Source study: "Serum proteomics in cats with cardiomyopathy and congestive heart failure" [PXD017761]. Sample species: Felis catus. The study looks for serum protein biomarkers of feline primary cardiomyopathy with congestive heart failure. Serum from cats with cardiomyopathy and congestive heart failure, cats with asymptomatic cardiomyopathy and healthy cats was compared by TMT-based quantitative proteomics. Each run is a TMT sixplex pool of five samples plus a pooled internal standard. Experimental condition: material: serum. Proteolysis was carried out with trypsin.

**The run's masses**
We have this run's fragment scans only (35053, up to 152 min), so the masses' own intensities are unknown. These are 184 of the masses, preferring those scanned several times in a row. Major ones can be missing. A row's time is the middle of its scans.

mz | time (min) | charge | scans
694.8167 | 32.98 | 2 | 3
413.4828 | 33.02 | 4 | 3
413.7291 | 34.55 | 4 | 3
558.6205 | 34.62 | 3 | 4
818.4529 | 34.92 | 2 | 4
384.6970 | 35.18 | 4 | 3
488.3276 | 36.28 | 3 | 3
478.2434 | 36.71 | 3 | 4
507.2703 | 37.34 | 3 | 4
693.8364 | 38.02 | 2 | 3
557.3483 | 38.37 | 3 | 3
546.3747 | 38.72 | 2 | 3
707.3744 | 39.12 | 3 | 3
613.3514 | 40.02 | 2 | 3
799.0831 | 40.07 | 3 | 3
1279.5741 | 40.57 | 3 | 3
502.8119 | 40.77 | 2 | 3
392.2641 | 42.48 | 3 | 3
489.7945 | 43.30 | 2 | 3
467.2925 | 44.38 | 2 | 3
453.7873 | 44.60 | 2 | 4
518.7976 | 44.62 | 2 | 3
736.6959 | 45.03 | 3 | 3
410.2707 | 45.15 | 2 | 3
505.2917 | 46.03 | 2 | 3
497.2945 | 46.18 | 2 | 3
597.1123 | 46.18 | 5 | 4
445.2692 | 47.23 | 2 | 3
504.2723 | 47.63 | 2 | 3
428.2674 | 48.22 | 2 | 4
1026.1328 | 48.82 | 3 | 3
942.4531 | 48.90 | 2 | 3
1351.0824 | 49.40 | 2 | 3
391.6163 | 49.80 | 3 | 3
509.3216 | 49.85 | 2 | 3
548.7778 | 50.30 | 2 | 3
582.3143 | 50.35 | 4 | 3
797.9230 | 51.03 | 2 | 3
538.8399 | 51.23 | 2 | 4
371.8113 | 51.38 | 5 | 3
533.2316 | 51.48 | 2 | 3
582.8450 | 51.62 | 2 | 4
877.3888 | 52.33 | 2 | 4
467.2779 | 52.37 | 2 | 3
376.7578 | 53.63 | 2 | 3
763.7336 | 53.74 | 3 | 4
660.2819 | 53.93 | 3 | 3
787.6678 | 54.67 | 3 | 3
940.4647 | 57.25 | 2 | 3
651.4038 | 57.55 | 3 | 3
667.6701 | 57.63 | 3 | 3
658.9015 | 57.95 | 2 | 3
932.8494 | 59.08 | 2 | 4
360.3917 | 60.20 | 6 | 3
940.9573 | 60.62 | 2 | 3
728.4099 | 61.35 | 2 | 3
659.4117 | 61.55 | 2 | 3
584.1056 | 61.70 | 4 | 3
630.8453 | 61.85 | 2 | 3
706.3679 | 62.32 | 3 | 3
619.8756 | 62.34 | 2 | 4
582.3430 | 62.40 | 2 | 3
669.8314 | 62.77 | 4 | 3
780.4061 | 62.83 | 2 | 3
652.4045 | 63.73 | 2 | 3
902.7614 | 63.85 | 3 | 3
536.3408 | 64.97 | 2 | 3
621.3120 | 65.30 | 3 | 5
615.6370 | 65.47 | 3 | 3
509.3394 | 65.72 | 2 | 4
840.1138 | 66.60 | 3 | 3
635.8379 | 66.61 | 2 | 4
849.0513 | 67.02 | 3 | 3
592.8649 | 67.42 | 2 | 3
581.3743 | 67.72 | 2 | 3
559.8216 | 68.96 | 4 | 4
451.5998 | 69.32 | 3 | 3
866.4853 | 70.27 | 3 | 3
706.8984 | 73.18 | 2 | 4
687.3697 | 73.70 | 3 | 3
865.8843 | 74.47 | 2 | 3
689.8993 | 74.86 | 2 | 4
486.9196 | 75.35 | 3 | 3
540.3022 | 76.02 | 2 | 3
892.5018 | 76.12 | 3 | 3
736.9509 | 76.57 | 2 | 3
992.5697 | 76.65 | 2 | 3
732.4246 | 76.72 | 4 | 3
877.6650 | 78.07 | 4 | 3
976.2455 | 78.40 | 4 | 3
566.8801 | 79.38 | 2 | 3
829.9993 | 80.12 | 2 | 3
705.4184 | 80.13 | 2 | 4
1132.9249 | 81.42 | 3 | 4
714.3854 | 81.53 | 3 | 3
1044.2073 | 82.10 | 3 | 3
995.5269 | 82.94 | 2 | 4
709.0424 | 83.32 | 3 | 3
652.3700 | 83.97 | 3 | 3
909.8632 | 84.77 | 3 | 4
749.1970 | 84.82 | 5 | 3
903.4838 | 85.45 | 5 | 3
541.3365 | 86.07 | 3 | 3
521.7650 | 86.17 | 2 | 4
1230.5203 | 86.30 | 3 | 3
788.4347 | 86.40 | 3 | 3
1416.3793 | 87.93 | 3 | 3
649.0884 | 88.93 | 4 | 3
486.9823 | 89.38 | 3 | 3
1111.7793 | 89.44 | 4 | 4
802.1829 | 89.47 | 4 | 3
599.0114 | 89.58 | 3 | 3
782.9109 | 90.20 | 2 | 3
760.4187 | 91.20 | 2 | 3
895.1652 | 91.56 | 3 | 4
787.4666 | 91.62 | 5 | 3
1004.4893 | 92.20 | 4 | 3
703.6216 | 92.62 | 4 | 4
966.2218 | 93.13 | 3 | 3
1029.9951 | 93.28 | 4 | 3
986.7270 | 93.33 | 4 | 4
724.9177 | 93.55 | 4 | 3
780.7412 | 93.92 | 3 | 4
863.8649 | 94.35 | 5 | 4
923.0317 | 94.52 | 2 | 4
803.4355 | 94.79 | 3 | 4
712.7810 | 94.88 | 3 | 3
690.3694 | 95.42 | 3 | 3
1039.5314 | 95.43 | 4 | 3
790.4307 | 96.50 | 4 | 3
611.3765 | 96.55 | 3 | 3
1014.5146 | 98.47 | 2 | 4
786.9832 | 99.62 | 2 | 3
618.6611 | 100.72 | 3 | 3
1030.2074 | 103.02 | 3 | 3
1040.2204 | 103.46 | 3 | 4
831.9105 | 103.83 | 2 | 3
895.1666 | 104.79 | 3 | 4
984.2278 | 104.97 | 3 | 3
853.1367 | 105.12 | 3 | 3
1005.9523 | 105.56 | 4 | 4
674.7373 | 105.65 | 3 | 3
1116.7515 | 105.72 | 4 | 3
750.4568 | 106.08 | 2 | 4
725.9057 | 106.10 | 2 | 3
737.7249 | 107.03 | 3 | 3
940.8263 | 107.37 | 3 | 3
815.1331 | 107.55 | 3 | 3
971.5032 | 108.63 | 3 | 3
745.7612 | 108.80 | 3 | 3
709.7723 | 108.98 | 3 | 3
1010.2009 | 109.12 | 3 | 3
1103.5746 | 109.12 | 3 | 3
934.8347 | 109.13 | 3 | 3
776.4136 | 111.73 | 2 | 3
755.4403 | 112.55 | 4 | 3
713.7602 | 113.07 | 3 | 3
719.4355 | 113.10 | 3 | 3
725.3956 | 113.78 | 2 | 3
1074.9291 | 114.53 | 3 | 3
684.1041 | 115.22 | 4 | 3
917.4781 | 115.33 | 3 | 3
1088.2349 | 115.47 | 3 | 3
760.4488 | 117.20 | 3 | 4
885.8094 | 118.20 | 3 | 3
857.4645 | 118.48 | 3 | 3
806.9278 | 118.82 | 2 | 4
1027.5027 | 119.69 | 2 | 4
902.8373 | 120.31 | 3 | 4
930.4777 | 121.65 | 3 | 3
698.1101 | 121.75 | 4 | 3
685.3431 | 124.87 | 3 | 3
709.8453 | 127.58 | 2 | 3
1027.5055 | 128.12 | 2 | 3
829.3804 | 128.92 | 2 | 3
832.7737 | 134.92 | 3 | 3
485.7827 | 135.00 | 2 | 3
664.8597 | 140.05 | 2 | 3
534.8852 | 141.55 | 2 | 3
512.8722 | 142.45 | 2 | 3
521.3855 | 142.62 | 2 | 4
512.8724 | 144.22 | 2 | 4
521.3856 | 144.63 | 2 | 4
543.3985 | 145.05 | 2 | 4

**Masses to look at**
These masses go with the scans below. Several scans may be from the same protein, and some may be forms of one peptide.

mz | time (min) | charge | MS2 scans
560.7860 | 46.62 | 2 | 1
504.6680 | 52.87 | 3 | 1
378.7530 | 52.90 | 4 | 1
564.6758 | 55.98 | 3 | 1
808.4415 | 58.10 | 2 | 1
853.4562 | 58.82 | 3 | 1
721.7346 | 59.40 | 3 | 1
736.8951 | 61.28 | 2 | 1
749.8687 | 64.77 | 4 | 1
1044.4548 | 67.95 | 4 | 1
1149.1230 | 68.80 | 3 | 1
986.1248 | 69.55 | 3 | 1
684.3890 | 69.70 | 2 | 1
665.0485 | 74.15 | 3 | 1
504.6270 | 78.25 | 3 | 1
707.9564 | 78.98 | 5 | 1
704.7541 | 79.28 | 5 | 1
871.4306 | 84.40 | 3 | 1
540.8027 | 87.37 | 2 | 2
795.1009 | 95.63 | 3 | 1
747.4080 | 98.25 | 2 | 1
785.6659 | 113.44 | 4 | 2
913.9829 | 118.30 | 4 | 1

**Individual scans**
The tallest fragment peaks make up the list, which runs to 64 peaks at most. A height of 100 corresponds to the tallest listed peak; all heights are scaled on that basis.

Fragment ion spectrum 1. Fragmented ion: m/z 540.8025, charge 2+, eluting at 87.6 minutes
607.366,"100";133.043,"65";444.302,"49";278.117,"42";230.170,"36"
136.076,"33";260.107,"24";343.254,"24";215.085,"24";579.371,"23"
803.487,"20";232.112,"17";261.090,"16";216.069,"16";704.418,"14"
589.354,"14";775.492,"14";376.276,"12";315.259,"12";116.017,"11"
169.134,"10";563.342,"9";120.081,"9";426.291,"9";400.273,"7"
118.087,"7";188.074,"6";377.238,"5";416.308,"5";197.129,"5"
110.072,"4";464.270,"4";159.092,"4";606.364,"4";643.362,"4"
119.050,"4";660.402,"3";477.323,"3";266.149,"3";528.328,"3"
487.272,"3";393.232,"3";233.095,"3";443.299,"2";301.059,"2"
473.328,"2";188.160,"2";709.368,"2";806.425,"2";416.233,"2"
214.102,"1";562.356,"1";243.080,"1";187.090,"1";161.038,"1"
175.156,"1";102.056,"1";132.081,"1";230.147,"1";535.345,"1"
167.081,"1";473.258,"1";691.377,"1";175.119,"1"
Matches:
  [TMT6plex]-LTYPVC[Carbamidomethyl]V: very high, 99%
Assigned peaks: 118.087 y1 +V; 278.117 y2 +C[Carbamidomethyl]; 343.254 b1 +[TMT6plex]-L; 444.302 b2 +T; 607.366 b3 +Y; 704.418 b4 +P; 803.487 b5 +V; 260.107 y2-H2O; 426.291 b2-H2O; 589.354 b3-H2O; 315.259 a1; 416.308 a2; 579.371 a3; 775.492 a5; 169.134 int. PV-CO; 197.129 int. PV; 133.043 immonium C(cam); 136.076 immonium Y; 230.170 whole tag

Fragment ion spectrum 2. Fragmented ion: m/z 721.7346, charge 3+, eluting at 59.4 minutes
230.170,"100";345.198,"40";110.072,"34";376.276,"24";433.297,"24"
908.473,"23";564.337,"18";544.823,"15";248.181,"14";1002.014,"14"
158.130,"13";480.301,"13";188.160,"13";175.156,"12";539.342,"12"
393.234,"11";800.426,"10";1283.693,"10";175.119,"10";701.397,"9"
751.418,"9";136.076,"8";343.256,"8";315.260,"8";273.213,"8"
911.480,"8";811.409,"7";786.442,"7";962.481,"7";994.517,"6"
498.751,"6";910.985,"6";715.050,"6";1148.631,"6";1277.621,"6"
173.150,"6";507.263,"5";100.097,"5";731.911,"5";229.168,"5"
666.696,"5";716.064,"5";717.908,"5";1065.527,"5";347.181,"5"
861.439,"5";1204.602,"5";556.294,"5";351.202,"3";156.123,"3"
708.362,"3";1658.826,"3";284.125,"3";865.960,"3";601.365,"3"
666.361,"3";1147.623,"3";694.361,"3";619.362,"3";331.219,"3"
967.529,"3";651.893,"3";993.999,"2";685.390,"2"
Matches:
  [TMT6plex]-ISGK[TMT6plex]DEITC[Carbamidomethyl]HMGK[TMT6plex]: very high, 99%
Assigned peaks: 376.276 y1 +K[TMT6plex]; 433.297 y2 +G; 564.337 y3 +M; 701.397 y4 +H; 351.202 y4^2+; 861.439 y5 +C[Carbamidomethyl]; 962.481 y6 +T; 1204.602 y8 +EI; 910.985 y12^2+; 343.256 b1 +[TMT6plex]-I; 480.301 b5^2+; 544.823 b6^2+ +E; 601.365 b7^2+ +I; 651.893 b8^2+ +T; 731.911 b9^2+ +C[Carbamidomethyl]; 800.426 b10^2+ +H; 865.960 b11^2+ +M; 315.260 a1; 716.064 precursor-NH3^3+; 110.072 immonium H; 230.170 whole tag; 911.480 y12^2+ isotope

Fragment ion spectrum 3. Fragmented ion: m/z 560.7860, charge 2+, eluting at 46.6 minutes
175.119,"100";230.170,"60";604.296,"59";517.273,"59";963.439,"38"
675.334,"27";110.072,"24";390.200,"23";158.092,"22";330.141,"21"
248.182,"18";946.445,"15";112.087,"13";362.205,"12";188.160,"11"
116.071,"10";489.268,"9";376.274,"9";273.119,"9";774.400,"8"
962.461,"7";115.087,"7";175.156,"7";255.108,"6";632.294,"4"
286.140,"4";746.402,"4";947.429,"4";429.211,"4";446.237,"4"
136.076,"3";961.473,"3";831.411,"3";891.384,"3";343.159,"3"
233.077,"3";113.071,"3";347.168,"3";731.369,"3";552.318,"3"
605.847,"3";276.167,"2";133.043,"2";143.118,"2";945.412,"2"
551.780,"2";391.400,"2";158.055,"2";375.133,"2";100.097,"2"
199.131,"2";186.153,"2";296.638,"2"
Matches:
  [TMT6plex]-C[Carbamidomethyl]VDAVGDR: very high, 99%
Assigned peaks: 175.119 y1 +R; 347.168 y3 +GD; 446.237 y4 +V; 517.273 y5 +A; 632.294 y6 +D; 731.369 y7 +V; 390.200 b1 +[TMT6plex]-C[Carbamidomethyl]; 489.268 b2 +V; 604.296 b3 +D; 675.334 b4 +A; 774.400 b5 +V; 946.445 b7 +GD; 158.092 y1-NH3; 273.119 y2-NH3; 330.141 y3-NH3; 429.211 y4-NH3; 362.205 a1; 746.402 a5; 551.780 precursor-H2O^2+; 286.140 int. VDA; 343.159 int. DAVG; 112.087 immonium R-NH3; 133.043 immonium C(cam); 230.170 whole tag

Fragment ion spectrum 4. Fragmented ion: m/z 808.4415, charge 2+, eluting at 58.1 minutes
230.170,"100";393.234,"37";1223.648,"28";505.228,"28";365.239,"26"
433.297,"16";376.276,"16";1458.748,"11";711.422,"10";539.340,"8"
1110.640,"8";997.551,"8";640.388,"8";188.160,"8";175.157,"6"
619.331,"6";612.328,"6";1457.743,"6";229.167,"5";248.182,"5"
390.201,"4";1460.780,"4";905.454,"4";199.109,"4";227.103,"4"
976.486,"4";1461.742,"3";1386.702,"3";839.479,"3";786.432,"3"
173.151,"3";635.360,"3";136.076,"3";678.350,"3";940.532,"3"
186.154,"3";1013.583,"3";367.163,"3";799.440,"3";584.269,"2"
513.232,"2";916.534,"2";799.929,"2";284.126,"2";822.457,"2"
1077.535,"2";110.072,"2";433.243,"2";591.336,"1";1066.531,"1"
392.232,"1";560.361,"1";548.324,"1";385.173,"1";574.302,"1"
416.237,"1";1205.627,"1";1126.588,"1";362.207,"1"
Matches:
  [TMT6plex]-YPEGTQATYK[TMT6plex]: very high, 99%
Assigned peaks: 376.276 y1 +K[TMT6plex]; 539.340 y2 +Y; 640.388 y3 +T; 711.422 y4 +A; 839.479 y5 +Q; 940.532 y6 +T; 997.551 y7 +G; 1126.588 y8 +E; 1223.648 y9 +P; 612.328 y9^2+; 393.234 b1 +[TMT6plex]-Y; 619.331 b3 +PE; 905.454 b6 +GTQ; 976.486 b7 +A; 1077.535 b8 +T; 822.457 y5-NH3; 1205.627 y9-H2O; 365.239 a1; 591.336 a3; 799.440 precursor-H2O^2+; 799.929 precursor-NH3^2+; 199.109 int. PE-CO; 227.103 int. PE; 284.126 int. PEG; 385.173 int. PEGT; 513.232 int. PEGTQ; 584.269 int. PEGTQA; 136.076 immonium Y; 230.170 whole tag

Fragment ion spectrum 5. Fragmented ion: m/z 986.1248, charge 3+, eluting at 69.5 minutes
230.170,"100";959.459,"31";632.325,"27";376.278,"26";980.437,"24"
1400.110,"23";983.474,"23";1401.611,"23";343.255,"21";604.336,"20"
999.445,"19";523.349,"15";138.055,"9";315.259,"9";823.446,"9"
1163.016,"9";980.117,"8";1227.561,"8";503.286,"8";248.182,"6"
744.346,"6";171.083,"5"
Matches:
  [TMT6plex]-LC[Carbamidomethyl]EPTEPC[Carbamidomethyl]RDLEEDC[Carbamidomethyl]GNEFK[TMT6plex]: very high, 99%
Assigned peaks: 376.278 y1 +K[TMT6plex]; 523.349 y2 +F; 823.446 y5 +GNE; 983.474 y6 +C[Carbamidomethyl]; 1227.561 y8 +ED; 999.445 y14^2+; 1163.016 y17^2+ +PTE; 343.255 b1 +[TMT6plex]-L; 503.286 b2 +C[Carbamidomethyl]; 632.325 b3 +E; 959.459 b6 +PTE; 744.346 b10^2+; 315.259 a1; 604.336 a3; 980.117 precursor-H2O^3+; 980.437 precursor-NH3^3+; 230.170 whole tag

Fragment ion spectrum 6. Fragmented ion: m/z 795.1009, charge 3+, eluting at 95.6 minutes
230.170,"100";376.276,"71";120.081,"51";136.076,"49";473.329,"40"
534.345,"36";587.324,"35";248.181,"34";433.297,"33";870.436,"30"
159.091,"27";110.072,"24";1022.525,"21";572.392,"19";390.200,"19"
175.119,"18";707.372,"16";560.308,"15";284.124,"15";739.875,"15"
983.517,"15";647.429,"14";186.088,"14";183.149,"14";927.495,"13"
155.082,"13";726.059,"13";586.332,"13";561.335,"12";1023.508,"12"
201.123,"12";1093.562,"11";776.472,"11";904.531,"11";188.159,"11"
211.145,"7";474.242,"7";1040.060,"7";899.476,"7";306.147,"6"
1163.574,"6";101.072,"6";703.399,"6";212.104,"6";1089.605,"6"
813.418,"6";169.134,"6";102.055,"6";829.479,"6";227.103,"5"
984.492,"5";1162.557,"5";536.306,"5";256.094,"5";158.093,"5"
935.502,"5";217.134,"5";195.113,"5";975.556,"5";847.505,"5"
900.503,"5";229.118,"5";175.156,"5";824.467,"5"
Matches:
  [TMT6plex]-C[Carbamidomethyl]LGFSLDASLNAGAELTGK[TMT6plex] isolated at M+1: very high, 99%
Assigned peaks: 376.276 y1 +K[TMT6plex]; 433.297 y2 +G; 534.345 y3 +T; 647.429 y4 +L; 776.472 y5 +E; 847.505 y6 +A; 904.531 y7 +G; 975.556 y8 +A; 1089.605 y9 +N; 390.200 b1 +[TMT6plex]-C[Carbamidomethyl]; 560.308 b3 +LG; 707.372 b4 +F; 1022.525 b7 +SLD; 1093.562 b8 +A; 536.306 y9-H2O^2+; 1162.557 b9-H2O; 102.055 immonium E; 120.081 immonium F; 230.170 whole tag

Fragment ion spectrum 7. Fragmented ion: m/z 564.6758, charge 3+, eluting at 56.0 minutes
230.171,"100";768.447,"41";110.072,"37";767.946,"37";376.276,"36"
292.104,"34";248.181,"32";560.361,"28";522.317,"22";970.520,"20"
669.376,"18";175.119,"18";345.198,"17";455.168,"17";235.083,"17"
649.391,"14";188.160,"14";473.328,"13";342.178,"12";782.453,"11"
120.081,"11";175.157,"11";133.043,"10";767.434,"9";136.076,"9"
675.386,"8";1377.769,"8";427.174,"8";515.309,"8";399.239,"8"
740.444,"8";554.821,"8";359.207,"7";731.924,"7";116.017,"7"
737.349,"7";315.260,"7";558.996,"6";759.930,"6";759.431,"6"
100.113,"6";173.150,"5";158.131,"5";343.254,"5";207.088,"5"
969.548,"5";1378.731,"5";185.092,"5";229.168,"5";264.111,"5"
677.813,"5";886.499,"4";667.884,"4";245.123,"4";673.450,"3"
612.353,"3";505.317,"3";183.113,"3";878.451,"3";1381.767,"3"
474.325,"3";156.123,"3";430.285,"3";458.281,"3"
Matches:
  [TMT6plex]-INK[TMT6plex]NDC[Carbamidomethyl]LK[TMT6plex]: high, 90%
Assigned peaks: 376.276 y1 +K[TMT6plex]; 649.391 y3 +C[Carbamidomethyl]L; 675.386 y7^2+; 343.254 b1 +[TMT6plex]-I; 522.317 b5^2+; 315.260 a1; 558.996 precursor-NH3^3+; 133.043 immonium C(cam); 230.171 whole tag

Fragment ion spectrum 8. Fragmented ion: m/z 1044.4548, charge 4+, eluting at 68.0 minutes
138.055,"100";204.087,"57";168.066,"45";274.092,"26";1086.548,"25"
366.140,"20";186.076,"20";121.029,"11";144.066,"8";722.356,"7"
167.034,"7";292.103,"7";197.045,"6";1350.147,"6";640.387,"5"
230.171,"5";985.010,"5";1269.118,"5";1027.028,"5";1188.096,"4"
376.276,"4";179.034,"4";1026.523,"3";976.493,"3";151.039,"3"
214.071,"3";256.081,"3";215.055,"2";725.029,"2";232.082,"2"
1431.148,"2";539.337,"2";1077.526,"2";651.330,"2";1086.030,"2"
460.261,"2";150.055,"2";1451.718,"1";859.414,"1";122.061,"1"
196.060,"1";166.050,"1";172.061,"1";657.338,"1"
Matches:
  [TMT6plex]-TEFDHNEN[Glycan:HexNAc4Hex5NeuAc2]ITYK[TMT6plex] isolated at M+1: high, 90%
Assigned peaks: 376.276 y1 +K[TMT6plex]; 539.337 y2 +Y; 640.387 y3 +T; 460.261 b2 +[TMT6plex]-TE; 722.356 b4 +FD; 859.414 b5 +H; 138.055 HexNAc fragment oxonium; 144.066 HexNAc fragment oxonium; 168.066 HexNAc-2H2O oxonium; 186.076 HexNAc-H2O oxonium; 204.087 HexNAc oxonium; 274.092 NeuAc-H2O oxonium; 292.103 NeuAc oxonium; 366.140 HexHexNAc oxonium; 985.010 Y0^2+; 1086.548 Y1^2+; 1188.096 Y2^2+; 1269.118 Y3^2+; 1350.147 Y4^2+; 230.171 whole tag

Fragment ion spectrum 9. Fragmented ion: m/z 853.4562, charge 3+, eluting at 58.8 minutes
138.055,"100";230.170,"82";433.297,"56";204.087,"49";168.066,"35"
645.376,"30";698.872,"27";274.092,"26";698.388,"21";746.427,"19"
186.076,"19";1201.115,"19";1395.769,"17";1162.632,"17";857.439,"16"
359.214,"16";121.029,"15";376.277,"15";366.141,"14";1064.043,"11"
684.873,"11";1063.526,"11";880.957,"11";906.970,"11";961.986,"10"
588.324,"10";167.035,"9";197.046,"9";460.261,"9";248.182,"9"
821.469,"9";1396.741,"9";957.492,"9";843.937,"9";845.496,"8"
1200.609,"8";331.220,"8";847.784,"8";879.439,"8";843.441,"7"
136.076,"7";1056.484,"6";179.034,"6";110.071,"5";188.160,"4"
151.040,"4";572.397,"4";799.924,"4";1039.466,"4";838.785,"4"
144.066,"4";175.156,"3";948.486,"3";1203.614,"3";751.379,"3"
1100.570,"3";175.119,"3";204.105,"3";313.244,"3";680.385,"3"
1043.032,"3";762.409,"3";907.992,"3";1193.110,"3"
Matches:
  [TMT6plex]-ETQYQC[Carbamidomethyl]K[TMT6plex]PGYVTPDGK[TMT6plex]: very high, 99%
Assigned peaks: 376.277 y1 +K[TMT6plex]; 433.297 y2 +G; 645.376 y4 +PD; 746.427 y5 +T; 845.496 y6 +V; 1162.632 y9 +PGY; 1100.570 y15^2+; 359.214 b1 +[TMT6plex]-E; 460.261 b2 +T; 588.324 b3 +Q; 751.379 b4 +Y; 879.439 b5 +Q; 1039.466 b6 +C[Carbamidomethyl]; 1396.741 b7 +K[TMT6plex]; 698.872 b7^2+; 857.439 b10^2+ +PGY; 906.970 b11^2+ +V; 957.492 b12^2+ +T; 1063.526 b14^2+ +PD; 948.486 b12-H2O^2+; 331.220 a1; 847.784 precursor-NH3^3+; 136.076 immonium Y; 230.170 whole tag

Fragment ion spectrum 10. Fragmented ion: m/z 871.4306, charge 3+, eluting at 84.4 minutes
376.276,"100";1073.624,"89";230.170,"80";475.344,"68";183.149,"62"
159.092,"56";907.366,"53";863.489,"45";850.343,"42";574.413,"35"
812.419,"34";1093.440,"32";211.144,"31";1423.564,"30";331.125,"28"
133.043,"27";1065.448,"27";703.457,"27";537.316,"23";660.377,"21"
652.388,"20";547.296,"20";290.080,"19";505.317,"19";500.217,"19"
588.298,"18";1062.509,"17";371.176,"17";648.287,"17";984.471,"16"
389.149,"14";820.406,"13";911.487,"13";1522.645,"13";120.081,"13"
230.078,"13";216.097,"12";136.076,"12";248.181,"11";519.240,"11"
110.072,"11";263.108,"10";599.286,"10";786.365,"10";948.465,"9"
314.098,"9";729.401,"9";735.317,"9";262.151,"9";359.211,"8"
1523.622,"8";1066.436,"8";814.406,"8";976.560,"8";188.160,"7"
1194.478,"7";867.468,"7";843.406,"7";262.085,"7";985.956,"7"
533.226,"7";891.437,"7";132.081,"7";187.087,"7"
Matches:
  [TMT6plex]-EC[Carbamidomethyl]ESDGWTNDIPIC[Carbamidomethyl]EVVK[TMT6plex] isolated at M+3: very high, 99%
Assigned peaks: 376.276 y1 +K[TMT6plex]; 475.344 y2 +V; 574.413 y3 +V; 703.457 y4 +E; 863.489 y5 +C[Carbamidomethyl]; 976.560 y6 +I; 1073.624 y7 +P; 537.316 y7^2+; 359.211 b1 +[TMT6plex]-E; 519.240 b2 +C[Carbamidomethyl]; 648.287 b3 +E; 735.317 b4 +S; 850.343 b5 +D; 907.366 b6 +G; 1093.440 b7 +W; 1194.478 b8 +T; 1423.564 b10 +ND; 1065.448 a7; 183.149 int. IP-CO; 211.144 int. IP; 216.097 int. TN; 230.078 int. ND; 262.085 int. C[Carbamidomethyl]E-CO; 290.080 int. C[Carbamidomethyl]E; 331.125 int. TND; 371.176 int. PIC[Carbamidomethyl]; 389.149 int. C[Carbamidomethyl]EV; 500.217 int. PIC[Carbamidomethyl]E; 599.286 int. PIC[Carbamidomethyl]EV; 133.043 immonium C(cam); 159.092 immonium W; 230.170 whole tag

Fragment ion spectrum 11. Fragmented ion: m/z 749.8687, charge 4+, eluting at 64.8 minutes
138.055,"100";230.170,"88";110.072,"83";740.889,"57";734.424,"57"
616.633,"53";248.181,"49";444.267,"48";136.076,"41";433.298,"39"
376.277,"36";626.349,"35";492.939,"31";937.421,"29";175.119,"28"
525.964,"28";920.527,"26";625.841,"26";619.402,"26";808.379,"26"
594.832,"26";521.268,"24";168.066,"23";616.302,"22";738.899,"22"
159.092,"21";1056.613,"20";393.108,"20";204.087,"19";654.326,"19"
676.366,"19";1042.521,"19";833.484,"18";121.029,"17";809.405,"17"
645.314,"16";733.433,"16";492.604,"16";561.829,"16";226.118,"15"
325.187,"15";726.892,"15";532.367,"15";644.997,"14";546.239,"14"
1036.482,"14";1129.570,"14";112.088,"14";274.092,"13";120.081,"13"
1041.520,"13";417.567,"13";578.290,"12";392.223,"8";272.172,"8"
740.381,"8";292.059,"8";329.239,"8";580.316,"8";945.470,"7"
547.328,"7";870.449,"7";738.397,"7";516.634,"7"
Matches:
  [TMT6plex]-ETQK[TMT6plex]ENYEHN[Deamidated]DLVEYVC[Carbamidomethyl]NPR: moderate, 80%
  [TMT6plex]-ETQK[TMT6plex]ENYEHNDLVEYVC[Carbamidomethyl]NPR isolated at M+1: very low, 15%
Deamidation and a 13C precursor both add about 1 Da.
Assigned peaks under the best match: 175.119 y1 +R; 272.172 y2 +P; 546.239 y4 +C[Carbamidomethyl]N; 645.314 y5 +V; 808.379 y6 +Y; 937.421 y7 +E; 1036.482 y8 +V; 594.832 b6^2+; 676.366 b7^2+ +Y; 740.889 b8^2+ +E; 578.290 b10^3+ +HN[Deamidated]; 616.633 b11^3+ +D; 654.326 b12^3+ +L; 1056.613 b5-H2O; 110.072 immonium H; 112.088 immonium R-NH3; 136.076 immonium Y; 230.170 whole tag

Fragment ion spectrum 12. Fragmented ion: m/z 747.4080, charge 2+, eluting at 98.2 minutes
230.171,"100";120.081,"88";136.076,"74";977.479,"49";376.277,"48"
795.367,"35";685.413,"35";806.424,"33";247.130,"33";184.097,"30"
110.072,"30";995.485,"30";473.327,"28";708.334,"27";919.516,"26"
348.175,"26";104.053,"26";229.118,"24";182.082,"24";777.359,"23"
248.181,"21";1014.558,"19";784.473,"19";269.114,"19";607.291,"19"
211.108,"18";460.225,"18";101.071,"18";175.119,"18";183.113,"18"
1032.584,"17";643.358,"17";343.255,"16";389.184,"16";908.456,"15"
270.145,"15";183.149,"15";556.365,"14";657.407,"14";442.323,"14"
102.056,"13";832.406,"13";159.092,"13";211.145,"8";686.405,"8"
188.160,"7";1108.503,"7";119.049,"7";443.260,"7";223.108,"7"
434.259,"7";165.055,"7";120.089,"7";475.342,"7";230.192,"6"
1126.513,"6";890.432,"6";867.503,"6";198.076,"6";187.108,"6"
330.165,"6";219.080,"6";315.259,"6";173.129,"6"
Matches: none found

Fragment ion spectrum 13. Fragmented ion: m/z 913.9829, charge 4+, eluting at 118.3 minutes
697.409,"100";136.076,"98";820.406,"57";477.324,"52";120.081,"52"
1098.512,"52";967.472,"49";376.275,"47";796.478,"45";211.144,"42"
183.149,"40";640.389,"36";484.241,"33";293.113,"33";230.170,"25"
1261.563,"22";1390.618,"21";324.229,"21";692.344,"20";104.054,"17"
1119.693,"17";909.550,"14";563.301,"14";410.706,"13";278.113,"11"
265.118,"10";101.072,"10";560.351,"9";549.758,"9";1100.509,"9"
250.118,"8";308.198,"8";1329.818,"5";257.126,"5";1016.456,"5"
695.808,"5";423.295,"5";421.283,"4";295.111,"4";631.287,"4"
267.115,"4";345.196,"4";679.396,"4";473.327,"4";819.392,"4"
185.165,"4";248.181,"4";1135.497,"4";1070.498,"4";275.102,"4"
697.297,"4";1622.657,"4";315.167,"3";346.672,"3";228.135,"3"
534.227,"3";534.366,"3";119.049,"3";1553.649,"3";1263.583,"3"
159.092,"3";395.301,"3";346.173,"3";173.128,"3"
Matches:
  [TMT6plex]-DFADRFM[Oxidation]YEYSINYGQAPLTLLVGYTK[TMT6plex] isolated at M+3: moderate, 80%
  [TMT6plex]-DFADRFM[Oxidation]YEYSIN[Deamidated]YGQAPLTLLVGYTK[TMT6plex] isolated at M+2: very low, 5%
Deamidation and a 13C precursor both add about 1 Da.
Assigned peaks under the best match: 376.275 y1 +K[TMT6plex]; 477.324 y2 +T; 640.389 y3 +Y; 697.409 y4 +G; 796.478 y5 +V; 909.550 y6 +L; 345.196 b1 +[TMT6plex]-D; 563.301 b3 +FA; 679.396 y4-H2O; 183.149 int. PL-CO; 211.144 int. PL; 228.135 int. IN; 250.118 int. NY-CO; 257.126 int. GQA; 265.118 int. YT; 267.115 int. FM[Oxidation]-CO; 275.102 int. YE-H2O; 278.113 int. NY; 293.113 int. YE; 295.111 int. FM[Oxidation]; 315.167 int. SIN; 101.072 immonium Q; 104.054 immonium M; 120.081 immonium F; 136.076 immonium Y; 230.170 whole tag

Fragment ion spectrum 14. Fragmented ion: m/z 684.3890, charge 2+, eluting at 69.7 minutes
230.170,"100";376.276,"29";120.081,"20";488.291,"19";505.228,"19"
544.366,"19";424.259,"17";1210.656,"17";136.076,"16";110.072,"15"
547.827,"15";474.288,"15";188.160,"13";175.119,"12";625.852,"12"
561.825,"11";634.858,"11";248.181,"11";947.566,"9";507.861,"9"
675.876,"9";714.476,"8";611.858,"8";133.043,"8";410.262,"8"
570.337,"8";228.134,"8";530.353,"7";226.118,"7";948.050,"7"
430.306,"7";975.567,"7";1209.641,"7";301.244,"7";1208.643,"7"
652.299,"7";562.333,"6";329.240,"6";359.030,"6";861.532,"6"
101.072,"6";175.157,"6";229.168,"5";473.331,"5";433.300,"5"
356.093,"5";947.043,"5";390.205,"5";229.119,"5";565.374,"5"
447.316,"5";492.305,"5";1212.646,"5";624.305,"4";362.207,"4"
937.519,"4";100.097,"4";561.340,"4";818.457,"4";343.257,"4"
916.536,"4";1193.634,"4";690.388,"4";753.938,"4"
Matches:
  [TMT6plex]-C[Carbamidomethyl]DFPQIK[TMT6plex] isolated at M+2: very low, 30%
Assigned peaks: 376.276 y1 +K[TMT6plex]; 714.476 y4 +PQI; 861.532 y5 +F; 390.205 b1 +[TMT6plex]-C[Carbamidomethyl]; 505.228 b2 +D; 652.299 b3 +F; 362.207 a1; 624.305 a3; 101.072 immonium Q; 120.081 immonium F; 133.043 immonium C(cam); 230.170 whole tag

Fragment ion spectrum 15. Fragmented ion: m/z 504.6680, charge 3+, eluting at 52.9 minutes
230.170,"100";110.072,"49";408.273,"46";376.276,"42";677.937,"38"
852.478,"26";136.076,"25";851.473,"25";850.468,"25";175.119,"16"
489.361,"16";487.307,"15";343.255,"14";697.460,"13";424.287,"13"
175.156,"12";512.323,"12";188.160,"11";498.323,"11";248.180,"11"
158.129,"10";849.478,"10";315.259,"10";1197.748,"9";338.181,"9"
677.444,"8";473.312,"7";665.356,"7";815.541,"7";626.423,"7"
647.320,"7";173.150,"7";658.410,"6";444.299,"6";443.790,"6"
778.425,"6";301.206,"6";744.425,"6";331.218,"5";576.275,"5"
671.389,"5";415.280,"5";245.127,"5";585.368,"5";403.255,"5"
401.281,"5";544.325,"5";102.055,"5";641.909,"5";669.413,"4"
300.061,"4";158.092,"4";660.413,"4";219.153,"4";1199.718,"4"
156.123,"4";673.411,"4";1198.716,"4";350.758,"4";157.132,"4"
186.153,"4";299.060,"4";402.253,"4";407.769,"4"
Matches:
  [TMT6plex]-IK[TMT6plex]DAHLK[TMT6plex]: very high, 99%
Assigned peaks: 376.276 y1 +K[TMT6plex]; 489.361 y2 +L; 626.423 y3 +H; 697.460 y4 +A; 343.255 b1 +[TMT6plex]-I; 350.758 b2^2+ +K[TMT6plex]; 815.541 b3 +D; 408.273 b3^2+; 443.790 b4^2+ +A; 512.323 b5^2+ +H; 315.259 a1; 110.072 immonium H; 230.170 whole tag

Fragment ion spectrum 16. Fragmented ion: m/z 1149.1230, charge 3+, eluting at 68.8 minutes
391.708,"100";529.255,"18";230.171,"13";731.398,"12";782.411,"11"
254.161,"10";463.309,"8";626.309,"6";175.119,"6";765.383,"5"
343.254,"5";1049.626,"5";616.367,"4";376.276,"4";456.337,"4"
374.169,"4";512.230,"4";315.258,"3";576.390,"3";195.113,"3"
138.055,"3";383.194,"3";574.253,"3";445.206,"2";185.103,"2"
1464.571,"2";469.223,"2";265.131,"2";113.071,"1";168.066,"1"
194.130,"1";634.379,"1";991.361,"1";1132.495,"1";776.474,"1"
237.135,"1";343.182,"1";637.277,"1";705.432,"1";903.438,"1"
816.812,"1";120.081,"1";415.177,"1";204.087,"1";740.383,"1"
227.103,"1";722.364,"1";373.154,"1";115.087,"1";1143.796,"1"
Matches:
  [TMT6plex]-LLC[Carbamidomethyl]N[Deamidated]GDNDC[Carbamidomethyl]GDFSDEDDC[Carbamidomethyl]ESDPRPPC[Carbamidomethyl]R: very high, 99%
Assigned peaks: 175.119 y1 +R; 529.255 y4 +PPC[Carbamidomethyl]; 265.131 y4^2+; 343.182 y5^2+ +R; 782.411 y6 +P; 391.708 y6^2+; 637.277 y10^2+; 816.812 y13^2+ +EDD; 343.254 b1 +[TMT6plex]-L; 456.337 b2 +L; 616.367 b3 +C[Carbamidomethyl]; 731.398 b4 +N[Deamidated]; 903.438 b6 +GD; 415.177 y3-NH3; 512.230 y4-NH3; 765.383 y6-NH3; 383.194 y6-NH3^2+; 315.258 a1; 195.113 int. PP; 254.161 int. PR; 120.081 immonium F; 230.171 whole tag

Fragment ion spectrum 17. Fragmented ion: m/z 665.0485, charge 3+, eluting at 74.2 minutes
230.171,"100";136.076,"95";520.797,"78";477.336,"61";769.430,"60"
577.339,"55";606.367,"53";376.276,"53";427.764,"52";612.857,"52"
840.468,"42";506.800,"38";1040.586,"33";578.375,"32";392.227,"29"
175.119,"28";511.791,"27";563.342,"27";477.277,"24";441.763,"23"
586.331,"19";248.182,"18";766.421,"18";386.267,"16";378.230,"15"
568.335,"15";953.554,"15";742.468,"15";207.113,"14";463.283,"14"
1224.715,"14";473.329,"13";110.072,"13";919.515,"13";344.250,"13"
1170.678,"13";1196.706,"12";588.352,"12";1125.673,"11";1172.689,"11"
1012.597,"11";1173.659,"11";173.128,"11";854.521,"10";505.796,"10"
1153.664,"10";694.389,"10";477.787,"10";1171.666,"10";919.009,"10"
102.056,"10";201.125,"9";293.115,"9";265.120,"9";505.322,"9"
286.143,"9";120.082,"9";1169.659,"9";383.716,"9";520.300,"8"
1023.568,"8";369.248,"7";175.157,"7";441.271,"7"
Matches:
  [TMT6plex]-RPWNVASLAYETK[TMT6plex]: very high, 99%
Assigned peaks: 376.276 y1 +K[TMT6plex]; 606.367 y3 +ET; 769.430 y4 +Y; 840.468 y5 +A; 386.267 b1 +[TMT6plex]-R; 392.227 b4^2+ +PWN; 441.763 b5^2+ +V; 953.554 b6 +A; 477.277 b6^2+; 1040.586 b7 +S; 520.797 b7^2+; 1153.664 b8 +L; 577.339 b8^2+; 1224.715 b9 +A; 612.857 b9^2+; 694.389 b10^2+ +Y; 588.352 y3-H2O; 766.421 b4-NH3; 383.716 b4-NH3^2+; 1023.568 b7-NH3; 511.791 b7-H2O^2+; 568.335 b8-H2O^2+; 1012.597 a7; 1125.673 a8; 1196.706 a9; 173.128 int. SL-CO; 201.125 int. SL; 265.120 int. YE-CO; 293.115 int. YE; 102.056 immonium E; 136.076 immonium Y; 230.171 whole tag

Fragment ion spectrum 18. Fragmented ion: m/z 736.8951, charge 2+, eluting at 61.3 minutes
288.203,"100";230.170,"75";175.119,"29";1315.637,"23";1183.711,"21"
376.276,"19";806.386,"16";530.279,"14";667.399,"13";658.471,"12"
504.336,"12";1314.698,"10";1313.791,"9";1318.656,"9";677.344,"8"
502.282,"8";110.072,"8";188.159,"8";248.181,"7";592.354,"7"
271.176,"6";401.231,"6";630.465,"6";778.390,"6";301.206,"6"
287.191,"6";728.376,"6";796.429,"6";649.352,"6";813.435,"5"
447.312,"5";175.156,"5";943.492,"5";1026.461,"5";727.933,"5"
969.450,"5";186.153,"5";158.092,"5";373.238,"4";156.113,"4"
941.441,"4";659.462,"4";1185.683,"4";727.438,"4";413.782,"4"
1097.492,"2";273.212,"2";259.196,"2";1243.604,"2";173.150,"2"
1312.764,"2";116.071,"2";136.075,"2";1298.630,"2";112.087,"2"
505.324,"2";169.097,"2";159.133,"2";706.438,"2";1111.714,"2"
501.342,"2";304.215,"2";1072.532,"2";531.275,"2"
Matches:
  [TMT6plex]-GNEFEYGAK[TMT6plex]: very high, 99%
Assigned peaks: 376.276 y1 +K[TMT6plex]; 447.312 y2 +A; 504.336 y3 +G; 667.399 y4 +Y; 796.429 y5 +E; 943.492 y6 +F; 1072.532 y7 +E; 287.191 b1 +[TMT6plex]-G; 401.231 b2 +N; 530.279 b3 +E; 677.344 b4 +F; 806.386 b5 +E; 969.450 b6 +Y; 1026.461 b7 +G; 1097.492 b8 +A; 259.196 a1; 373.238 a2; 502.282 a3; 649.352 a4; 778.390 a5; 728.376 precursor-NH3^2+; 136.075 immonium Y; 230.170 whole tag

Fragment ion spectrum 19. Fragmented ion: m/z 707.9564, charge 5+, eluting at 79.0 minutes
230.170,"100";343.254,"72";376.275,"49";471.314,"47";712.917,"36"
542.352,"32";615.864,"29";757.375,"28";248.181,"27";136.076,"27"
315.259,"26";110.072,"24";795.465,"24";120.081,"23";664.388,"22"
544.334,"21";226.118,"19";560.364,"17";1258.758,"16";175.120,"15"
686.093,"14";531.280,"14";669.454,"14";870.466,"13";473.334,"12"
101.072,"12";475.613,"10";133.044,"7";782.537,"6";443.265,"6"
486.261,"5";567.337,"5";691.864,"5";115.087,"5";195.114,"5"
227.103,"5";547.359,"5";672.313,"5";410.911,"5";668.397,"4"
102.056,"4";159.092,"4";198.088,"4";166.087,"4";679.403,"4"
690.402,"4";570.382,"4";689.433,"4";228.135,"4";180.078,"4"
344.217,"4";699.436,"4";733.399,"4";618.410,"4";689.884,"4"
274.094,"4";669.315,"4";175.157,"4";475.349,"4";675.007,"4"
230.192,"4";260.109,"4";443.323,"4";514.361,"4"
Matches:
  [TMT6plex]-WDPELTC[Carbamidomethyl]TEVQM[Oxidation]QSC[Carbamidomethyl]PPPPQIPNAHK[TMT6plex] isolated at M+1: high, 85%
Assigned peaks: 376.275 y1 +K[TMT6plex]; 795.465 y5; 567.337 y8^2+ +PQI; 615.864 y9^2+ +P; 410.911 y9^3+; 664.388 y10^2+ +P; 443.265 y10^3+; 712.917 y11^2+ +P; 475.613 y11^3+; 531.280 b2 +[TMT6plex]-WD; 757.375 b4 +PE; 870.466 b5 +L; 101.072 immonium Q; 102.056 immonium E; 110.072 immonium H; 133.044 immonium C(cam); 159.092 immonium W; 230.170 whole tag

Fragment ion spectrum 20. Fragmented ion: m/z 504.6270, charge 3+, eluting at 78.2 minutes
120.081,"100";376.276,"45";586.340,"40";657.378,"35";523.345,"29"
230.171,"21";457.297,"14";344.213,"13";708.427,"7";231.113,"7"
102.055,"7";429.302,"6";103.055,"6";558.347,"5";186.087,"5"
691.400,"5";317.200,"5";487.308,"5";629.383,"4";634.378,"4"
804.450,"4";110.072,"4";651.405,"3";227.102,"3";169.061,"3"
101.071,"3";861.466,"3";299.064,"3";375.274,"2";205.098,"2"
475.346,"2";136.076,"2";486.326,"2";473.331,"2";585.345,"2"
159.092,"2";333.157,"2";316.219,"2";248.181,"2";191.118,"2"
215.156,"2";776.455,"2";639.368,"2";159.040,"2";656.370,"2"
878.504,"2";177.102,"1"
Matches:
  [TMT6plex]-NIEAFGQFK[TMT6plex]: very high, 99%
Assigned peaks: 376.276 y1 +K[TMT6plex]; 523.345 y2 +F; 651.405 y3 +Q; 708.427 y4 +G; 344.213 b1 +[TMT6plex]-N; 457.297 b2 +I; 586.340 b3 +E; 657.378 b4 +A; 804.450 b5 +F; 861.466 b6 +G; 634.378 y3-NH3; 691.400 y4-NH3; 639.368 b4-H2O; 316.219 a1; 429.302 a2; 558.347 a3; 629.383 a4; 776.455 a5; 177.102 int. FG-CO; 186.087 int. GQ; 205.098 int. FG; 333.157 int. FGQ; 101.071 immonium Q; 102.055 immonium E; 120.081 immonium F; 230.171 whole tag

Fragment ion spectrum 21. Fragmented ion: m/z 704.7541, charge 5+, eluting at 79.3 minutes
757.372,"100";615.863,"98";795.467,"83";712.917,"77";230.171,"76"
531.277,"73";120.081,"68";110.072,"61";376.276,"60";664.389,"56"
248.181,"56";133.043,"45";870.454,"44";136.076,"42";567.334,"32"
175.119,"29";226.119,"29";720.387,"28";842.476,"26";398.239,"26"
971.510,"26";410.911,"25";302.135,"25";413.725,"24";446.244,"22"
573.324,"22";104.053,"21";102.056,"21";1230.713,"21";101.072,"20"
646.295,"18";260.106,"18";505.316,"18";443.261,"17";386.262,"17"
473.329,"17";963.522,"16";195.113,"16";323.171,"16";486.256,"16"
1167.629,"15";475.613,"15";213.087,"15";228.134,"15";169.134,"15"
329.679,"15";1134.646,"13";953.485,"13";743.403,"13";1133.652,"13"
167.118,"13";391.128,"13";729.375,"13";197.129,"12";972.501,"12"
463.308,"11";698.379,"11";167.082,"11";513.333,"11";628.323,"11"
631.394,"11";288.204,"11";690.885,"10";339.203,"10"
Matches:
  [TMT6plex]-WDPELTC[Carbamidomethyl]TEVQMQSC[Carbamidomethyl]PPPPQIPNAHK[TMT6plex] isolated at M+1: high, 90%
Assigned peaks: 376.276 y1 +K[TMT6plex]; 513.333 y2 +H; 795.467 y5 +PNA; 398.239 y5^2+; 1133.652 y8 +PQI; 567.334 y8^2+; 1230.713 y9 +P; 615.863 y9^2+; 410.911 y9^3+; 664.389 y10^2+ +P; 443.261 y10^3+; 712.917 y11^2+ +P; 475.613 y11^3+; 531.277 b2 +[TMT6plex]-WD; 628.323 b3 +P; 757.372 b4 +E; 870.454 b5 +L; 971.510 b6 +T; 953.485 b6-H2O; 729.375 a4; 167.118 int. PP-CO; 195.113 int. PP; 213.087 int. DP; 226.119 int. PQ; 228.134 int. VQ; 260.106 int. QM; 323.171 int. PPQ; 339.203 int. PQI; 391.128 int. C[Carbamidomethyl]TE; 101.072 immonium Q; 102.056 immonium E; 104.053 immonium M; 110.072 immonium H; 133.043 immonium C(cam); 230.171 whole tag; 1134.646 y8 isotope

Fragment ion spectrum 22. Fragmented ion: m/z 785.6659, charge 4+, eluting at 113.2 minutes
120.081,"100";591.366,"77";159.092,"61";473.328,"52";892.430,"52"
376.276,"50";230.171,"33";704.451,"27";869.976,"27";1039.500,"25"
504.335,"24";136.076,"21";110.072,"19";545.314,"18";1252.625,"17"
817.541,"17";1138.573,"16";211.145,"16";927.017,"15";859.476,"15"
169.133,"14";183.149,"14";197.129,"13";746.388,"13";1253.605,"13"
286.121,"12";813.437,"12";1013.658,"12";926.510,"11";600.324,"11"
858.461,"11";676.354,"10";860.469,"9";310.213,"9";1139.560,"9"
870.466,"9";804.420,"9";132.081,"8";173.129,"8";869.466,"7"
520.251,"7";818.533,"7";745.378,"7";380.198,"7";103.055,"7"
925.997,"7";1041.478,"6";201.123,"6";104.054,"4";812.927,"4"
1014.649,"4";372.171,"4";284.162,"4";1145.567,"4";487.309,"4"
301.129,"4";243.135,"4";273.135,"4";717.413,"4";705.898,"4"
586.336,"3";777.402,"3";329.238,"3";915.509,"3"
Matches:
  [TMT6plex]-TVDMTDFVNWATSLNDSPVLISQK[TMT6plex]: very high, 99%
Assigned peaks: 376.276 y1 +K[TMT6plex]; 504.335 y2 +Q; 591.366 y3 +S; 704.451 y4 +I; 817.541 y5 +L; 1013.658 y7 +PV; 545.314 b3 +[TMT6plex]-TVD; 676.354 b4 +M; 777.402 b5 +T; 892.430 b6 +D; 1039.500 b7 +F; 1138.573 b8 +V; 487.309 y2-NH3; 169.133 int. PV-CO; 173.129 int. SL-CO; 197.129 int. PV; 201.123 int. SL; 273.135 int. NW-CO; 284.162 int. SPV; 301.129 int. NW; 310.213 int. PVL; 104.054 immonium M; 120.081 immonium F; 159.092 immonium W; 230.171 whole tag

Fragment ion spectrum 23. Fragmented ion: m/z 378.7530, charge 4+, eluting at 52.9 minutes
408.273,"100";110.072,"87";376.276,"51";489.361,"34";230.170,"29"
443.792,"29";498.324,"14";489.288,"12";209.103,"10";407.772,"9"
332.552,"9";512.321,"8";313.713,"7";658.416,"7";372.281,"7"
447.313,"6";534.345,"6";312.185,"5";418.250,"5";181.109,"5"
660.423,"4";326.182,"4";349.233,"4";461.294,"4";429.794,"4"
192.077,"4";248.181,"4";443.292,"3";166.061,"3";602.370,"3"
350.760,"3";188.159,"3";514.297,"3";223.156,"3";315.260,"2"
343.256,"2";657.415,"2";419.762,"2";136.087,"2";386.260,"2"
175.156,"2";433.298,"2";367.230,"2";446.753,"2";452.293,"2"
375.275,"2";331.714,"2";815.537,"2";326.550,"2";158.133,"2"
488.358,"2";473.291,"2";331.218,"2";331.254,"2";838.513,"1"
The same neutral mass as scan 15, at another charge and at about the same time. Shared peaks include scan 15's b1, b2^2+, b3, b3^2+, b4^2+, b5^2+, y1 and y2.
Matches:
  [TMT6plex]-IK[TMT6plex]DAHLK[TMT6plex]: very high, 99%
Assigned peaks: 376.276 y1 +K[TMT6plex]; 489.361 y2 +L; 313.713 y3^2+ +H; 349.233 y4^2+ +A; 343.256 b1 +[TMT6plex]-I; 350.760 b2^2+ +K[TMT6plex]; 815.537 b3 +D; 408.273 b3^2+; 443.792 b4^2+ +A; 512.321 b5^2+ +H; 315.260 a1; 181.109 int. AH-CO; 209.103 int. AH; 473.291 int. K[TMT6plex]D; 110.072 immonium H; 230.170 whole tag

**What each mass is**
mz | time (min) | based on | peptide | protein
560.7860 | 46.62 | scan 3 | [TMT6plex]-C[Carbamidomethyl]VDAVGDR | Complement component C9 (A0ABI8A5A3)
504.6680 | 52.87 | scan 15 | [TMT6plex]-IK[TMT6plex]DAHLK[TMT6plex] | Complement component C9 (A0ABI8A5A3)
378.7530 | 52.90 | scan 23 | [TMT6plex]-IK[TMT6plex]DAHLK[TMT6plex] | Complement component C9 (A0ABI8A5A3)
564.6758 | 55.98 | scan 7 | [TMT6plex]-INK[TMT6plex]NDC[Carbamidomethyl]LK[TMT6plex] | Complement component C9 (A0ABI8A5A3)
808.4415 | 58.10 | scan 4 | [TMT6plex]-YPEGTQATYK[TMT6plex] | CFH
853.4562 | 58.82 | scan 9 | [TMT6plex]-ETQYQC[Carbamidomethyl]K[TMT6plex]PGYVTPDGK[TMT6plex] | CFH
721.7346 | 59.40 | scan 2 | [TMT6plex]-ISGK[TMT6plex]DEITC[Carbamidomethyl]HMGK[TMT6plex] | CFH
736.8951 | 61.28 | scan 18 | [TMT6plex]-GNEFEYGAK[TMT6plex] | CFH
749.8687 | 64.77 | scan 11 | [TMT6plex]-ETQK[TMT6plex]ENYEHN[Deamidated]DLVEYVC[Carbamidomethyl]NPR (uncertain) | CFH
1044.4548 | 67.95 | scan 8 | [TMT6plex]-TEFDHNEN[Glycan:HexNAc4Hex5NeuAc2]ITYK[TMT6plex] isolated at M+1 | a variant or close relative of CFH
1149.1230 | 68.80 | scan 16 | [TMT6plex]-LLC[Carbamidomethyl]N[Deamidated]GDNDC[Carbamidomethyl]GDFSDEDDC[Carbamidomethyl]ESDPRPPC[Carbamidomethyl]R | Complement component C9 (A0ABI8A5A3)
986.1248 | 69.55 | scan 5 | [TMT6plex]-LC[Carbamidomethyl]EPTEPC[Carbamidomethyl]RDLEEDC[Carbamidomethyl]GNEFK[TMT6plex] | Complement component C9 (A0ABI8A5A3)
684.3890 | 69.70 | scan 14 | [TMT6plex]-C[Carbamidomethyl]DFPQIK[TMT6plex] isolated at M+2 (only a guess) | CFH, if the peptide is right
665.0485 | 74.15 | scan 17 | [TMT6plex]-RPWNVASLAYETK[TMT6plex] | Complement component C9 (A0ABI8A5A3)
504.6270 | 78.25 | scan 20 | [TMT6plex]-NIEAFGQFK[TMT6plex] | Complement component C9 (A0ABI8A5A3)
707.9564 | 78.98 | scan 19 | [TMT6plex]-WDPELTC[Carbamidomethyl]TEVQM[Oxidation]QSC[Carbamidomethyl]PPPPQIPNAHK[TMT6plex] isolated at M+1 | CFH
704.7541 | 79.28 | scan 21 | [TMT6plex]-WDPELTC[Carbamidomethyl]TEVQMQSC[Carbamidomethyl]PPPPQIPNAHK[TMT6plex] isolated at M+1 | CFH
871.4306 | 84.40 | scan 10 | [TMT6plex]-EC[Carbamidomethyl]ESDGWTNDIPIC[Carbamidomethyl]EVVK[TMT6plex] isolated at M+3 | CFH
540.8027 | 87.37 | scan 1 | [TMT6plex]-LTYPVC[Carbamidomethyl]V | CFH
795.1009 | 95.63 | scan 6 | [TMT6plex]-C[Carbamidomethyl]LGFSLDASLNAGAELTGK[TMT6plex] isolated at M+1 | Complement component C9 (A0ABI8A5A3)
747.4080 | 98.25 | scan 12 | unlabelled | -
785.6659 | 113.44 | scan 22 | [TMT6plex]-TVDMTDFVNWATSLNDSPVLISQK[TMT6plex] | Complement component C9 (A0ABI8A5A3)
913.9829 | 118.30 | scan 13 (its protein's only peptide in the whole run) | [TMT6plex]-DFADRFM[Oxidation]YEYSINYGQAPLTLLVGYTK[TMT6plex] isolated at M+3 (uncertain) | GC of Bos taurus, a contaminant (rests on one peptide)

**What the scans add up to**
- Scans 1, 2, 4, 8, 9, 10, 11, 18, 19 and 21: 9 peptides of Sushi domain-containing protein (CFH, A0ABI7ZF47) or of its close relatives. Scan 14 may belong here too.
- Scans 3, 5, 6, 7, 15, 16, 17, 20, 22 and 23: 9 peptides of Complement component C9 (C9, A0ABI8A5A3). These scans cover residues 66-74, 78-85, 87-106, 117-143, 195-207, 385-411, 454-477 and 489-495 of its 562 residues.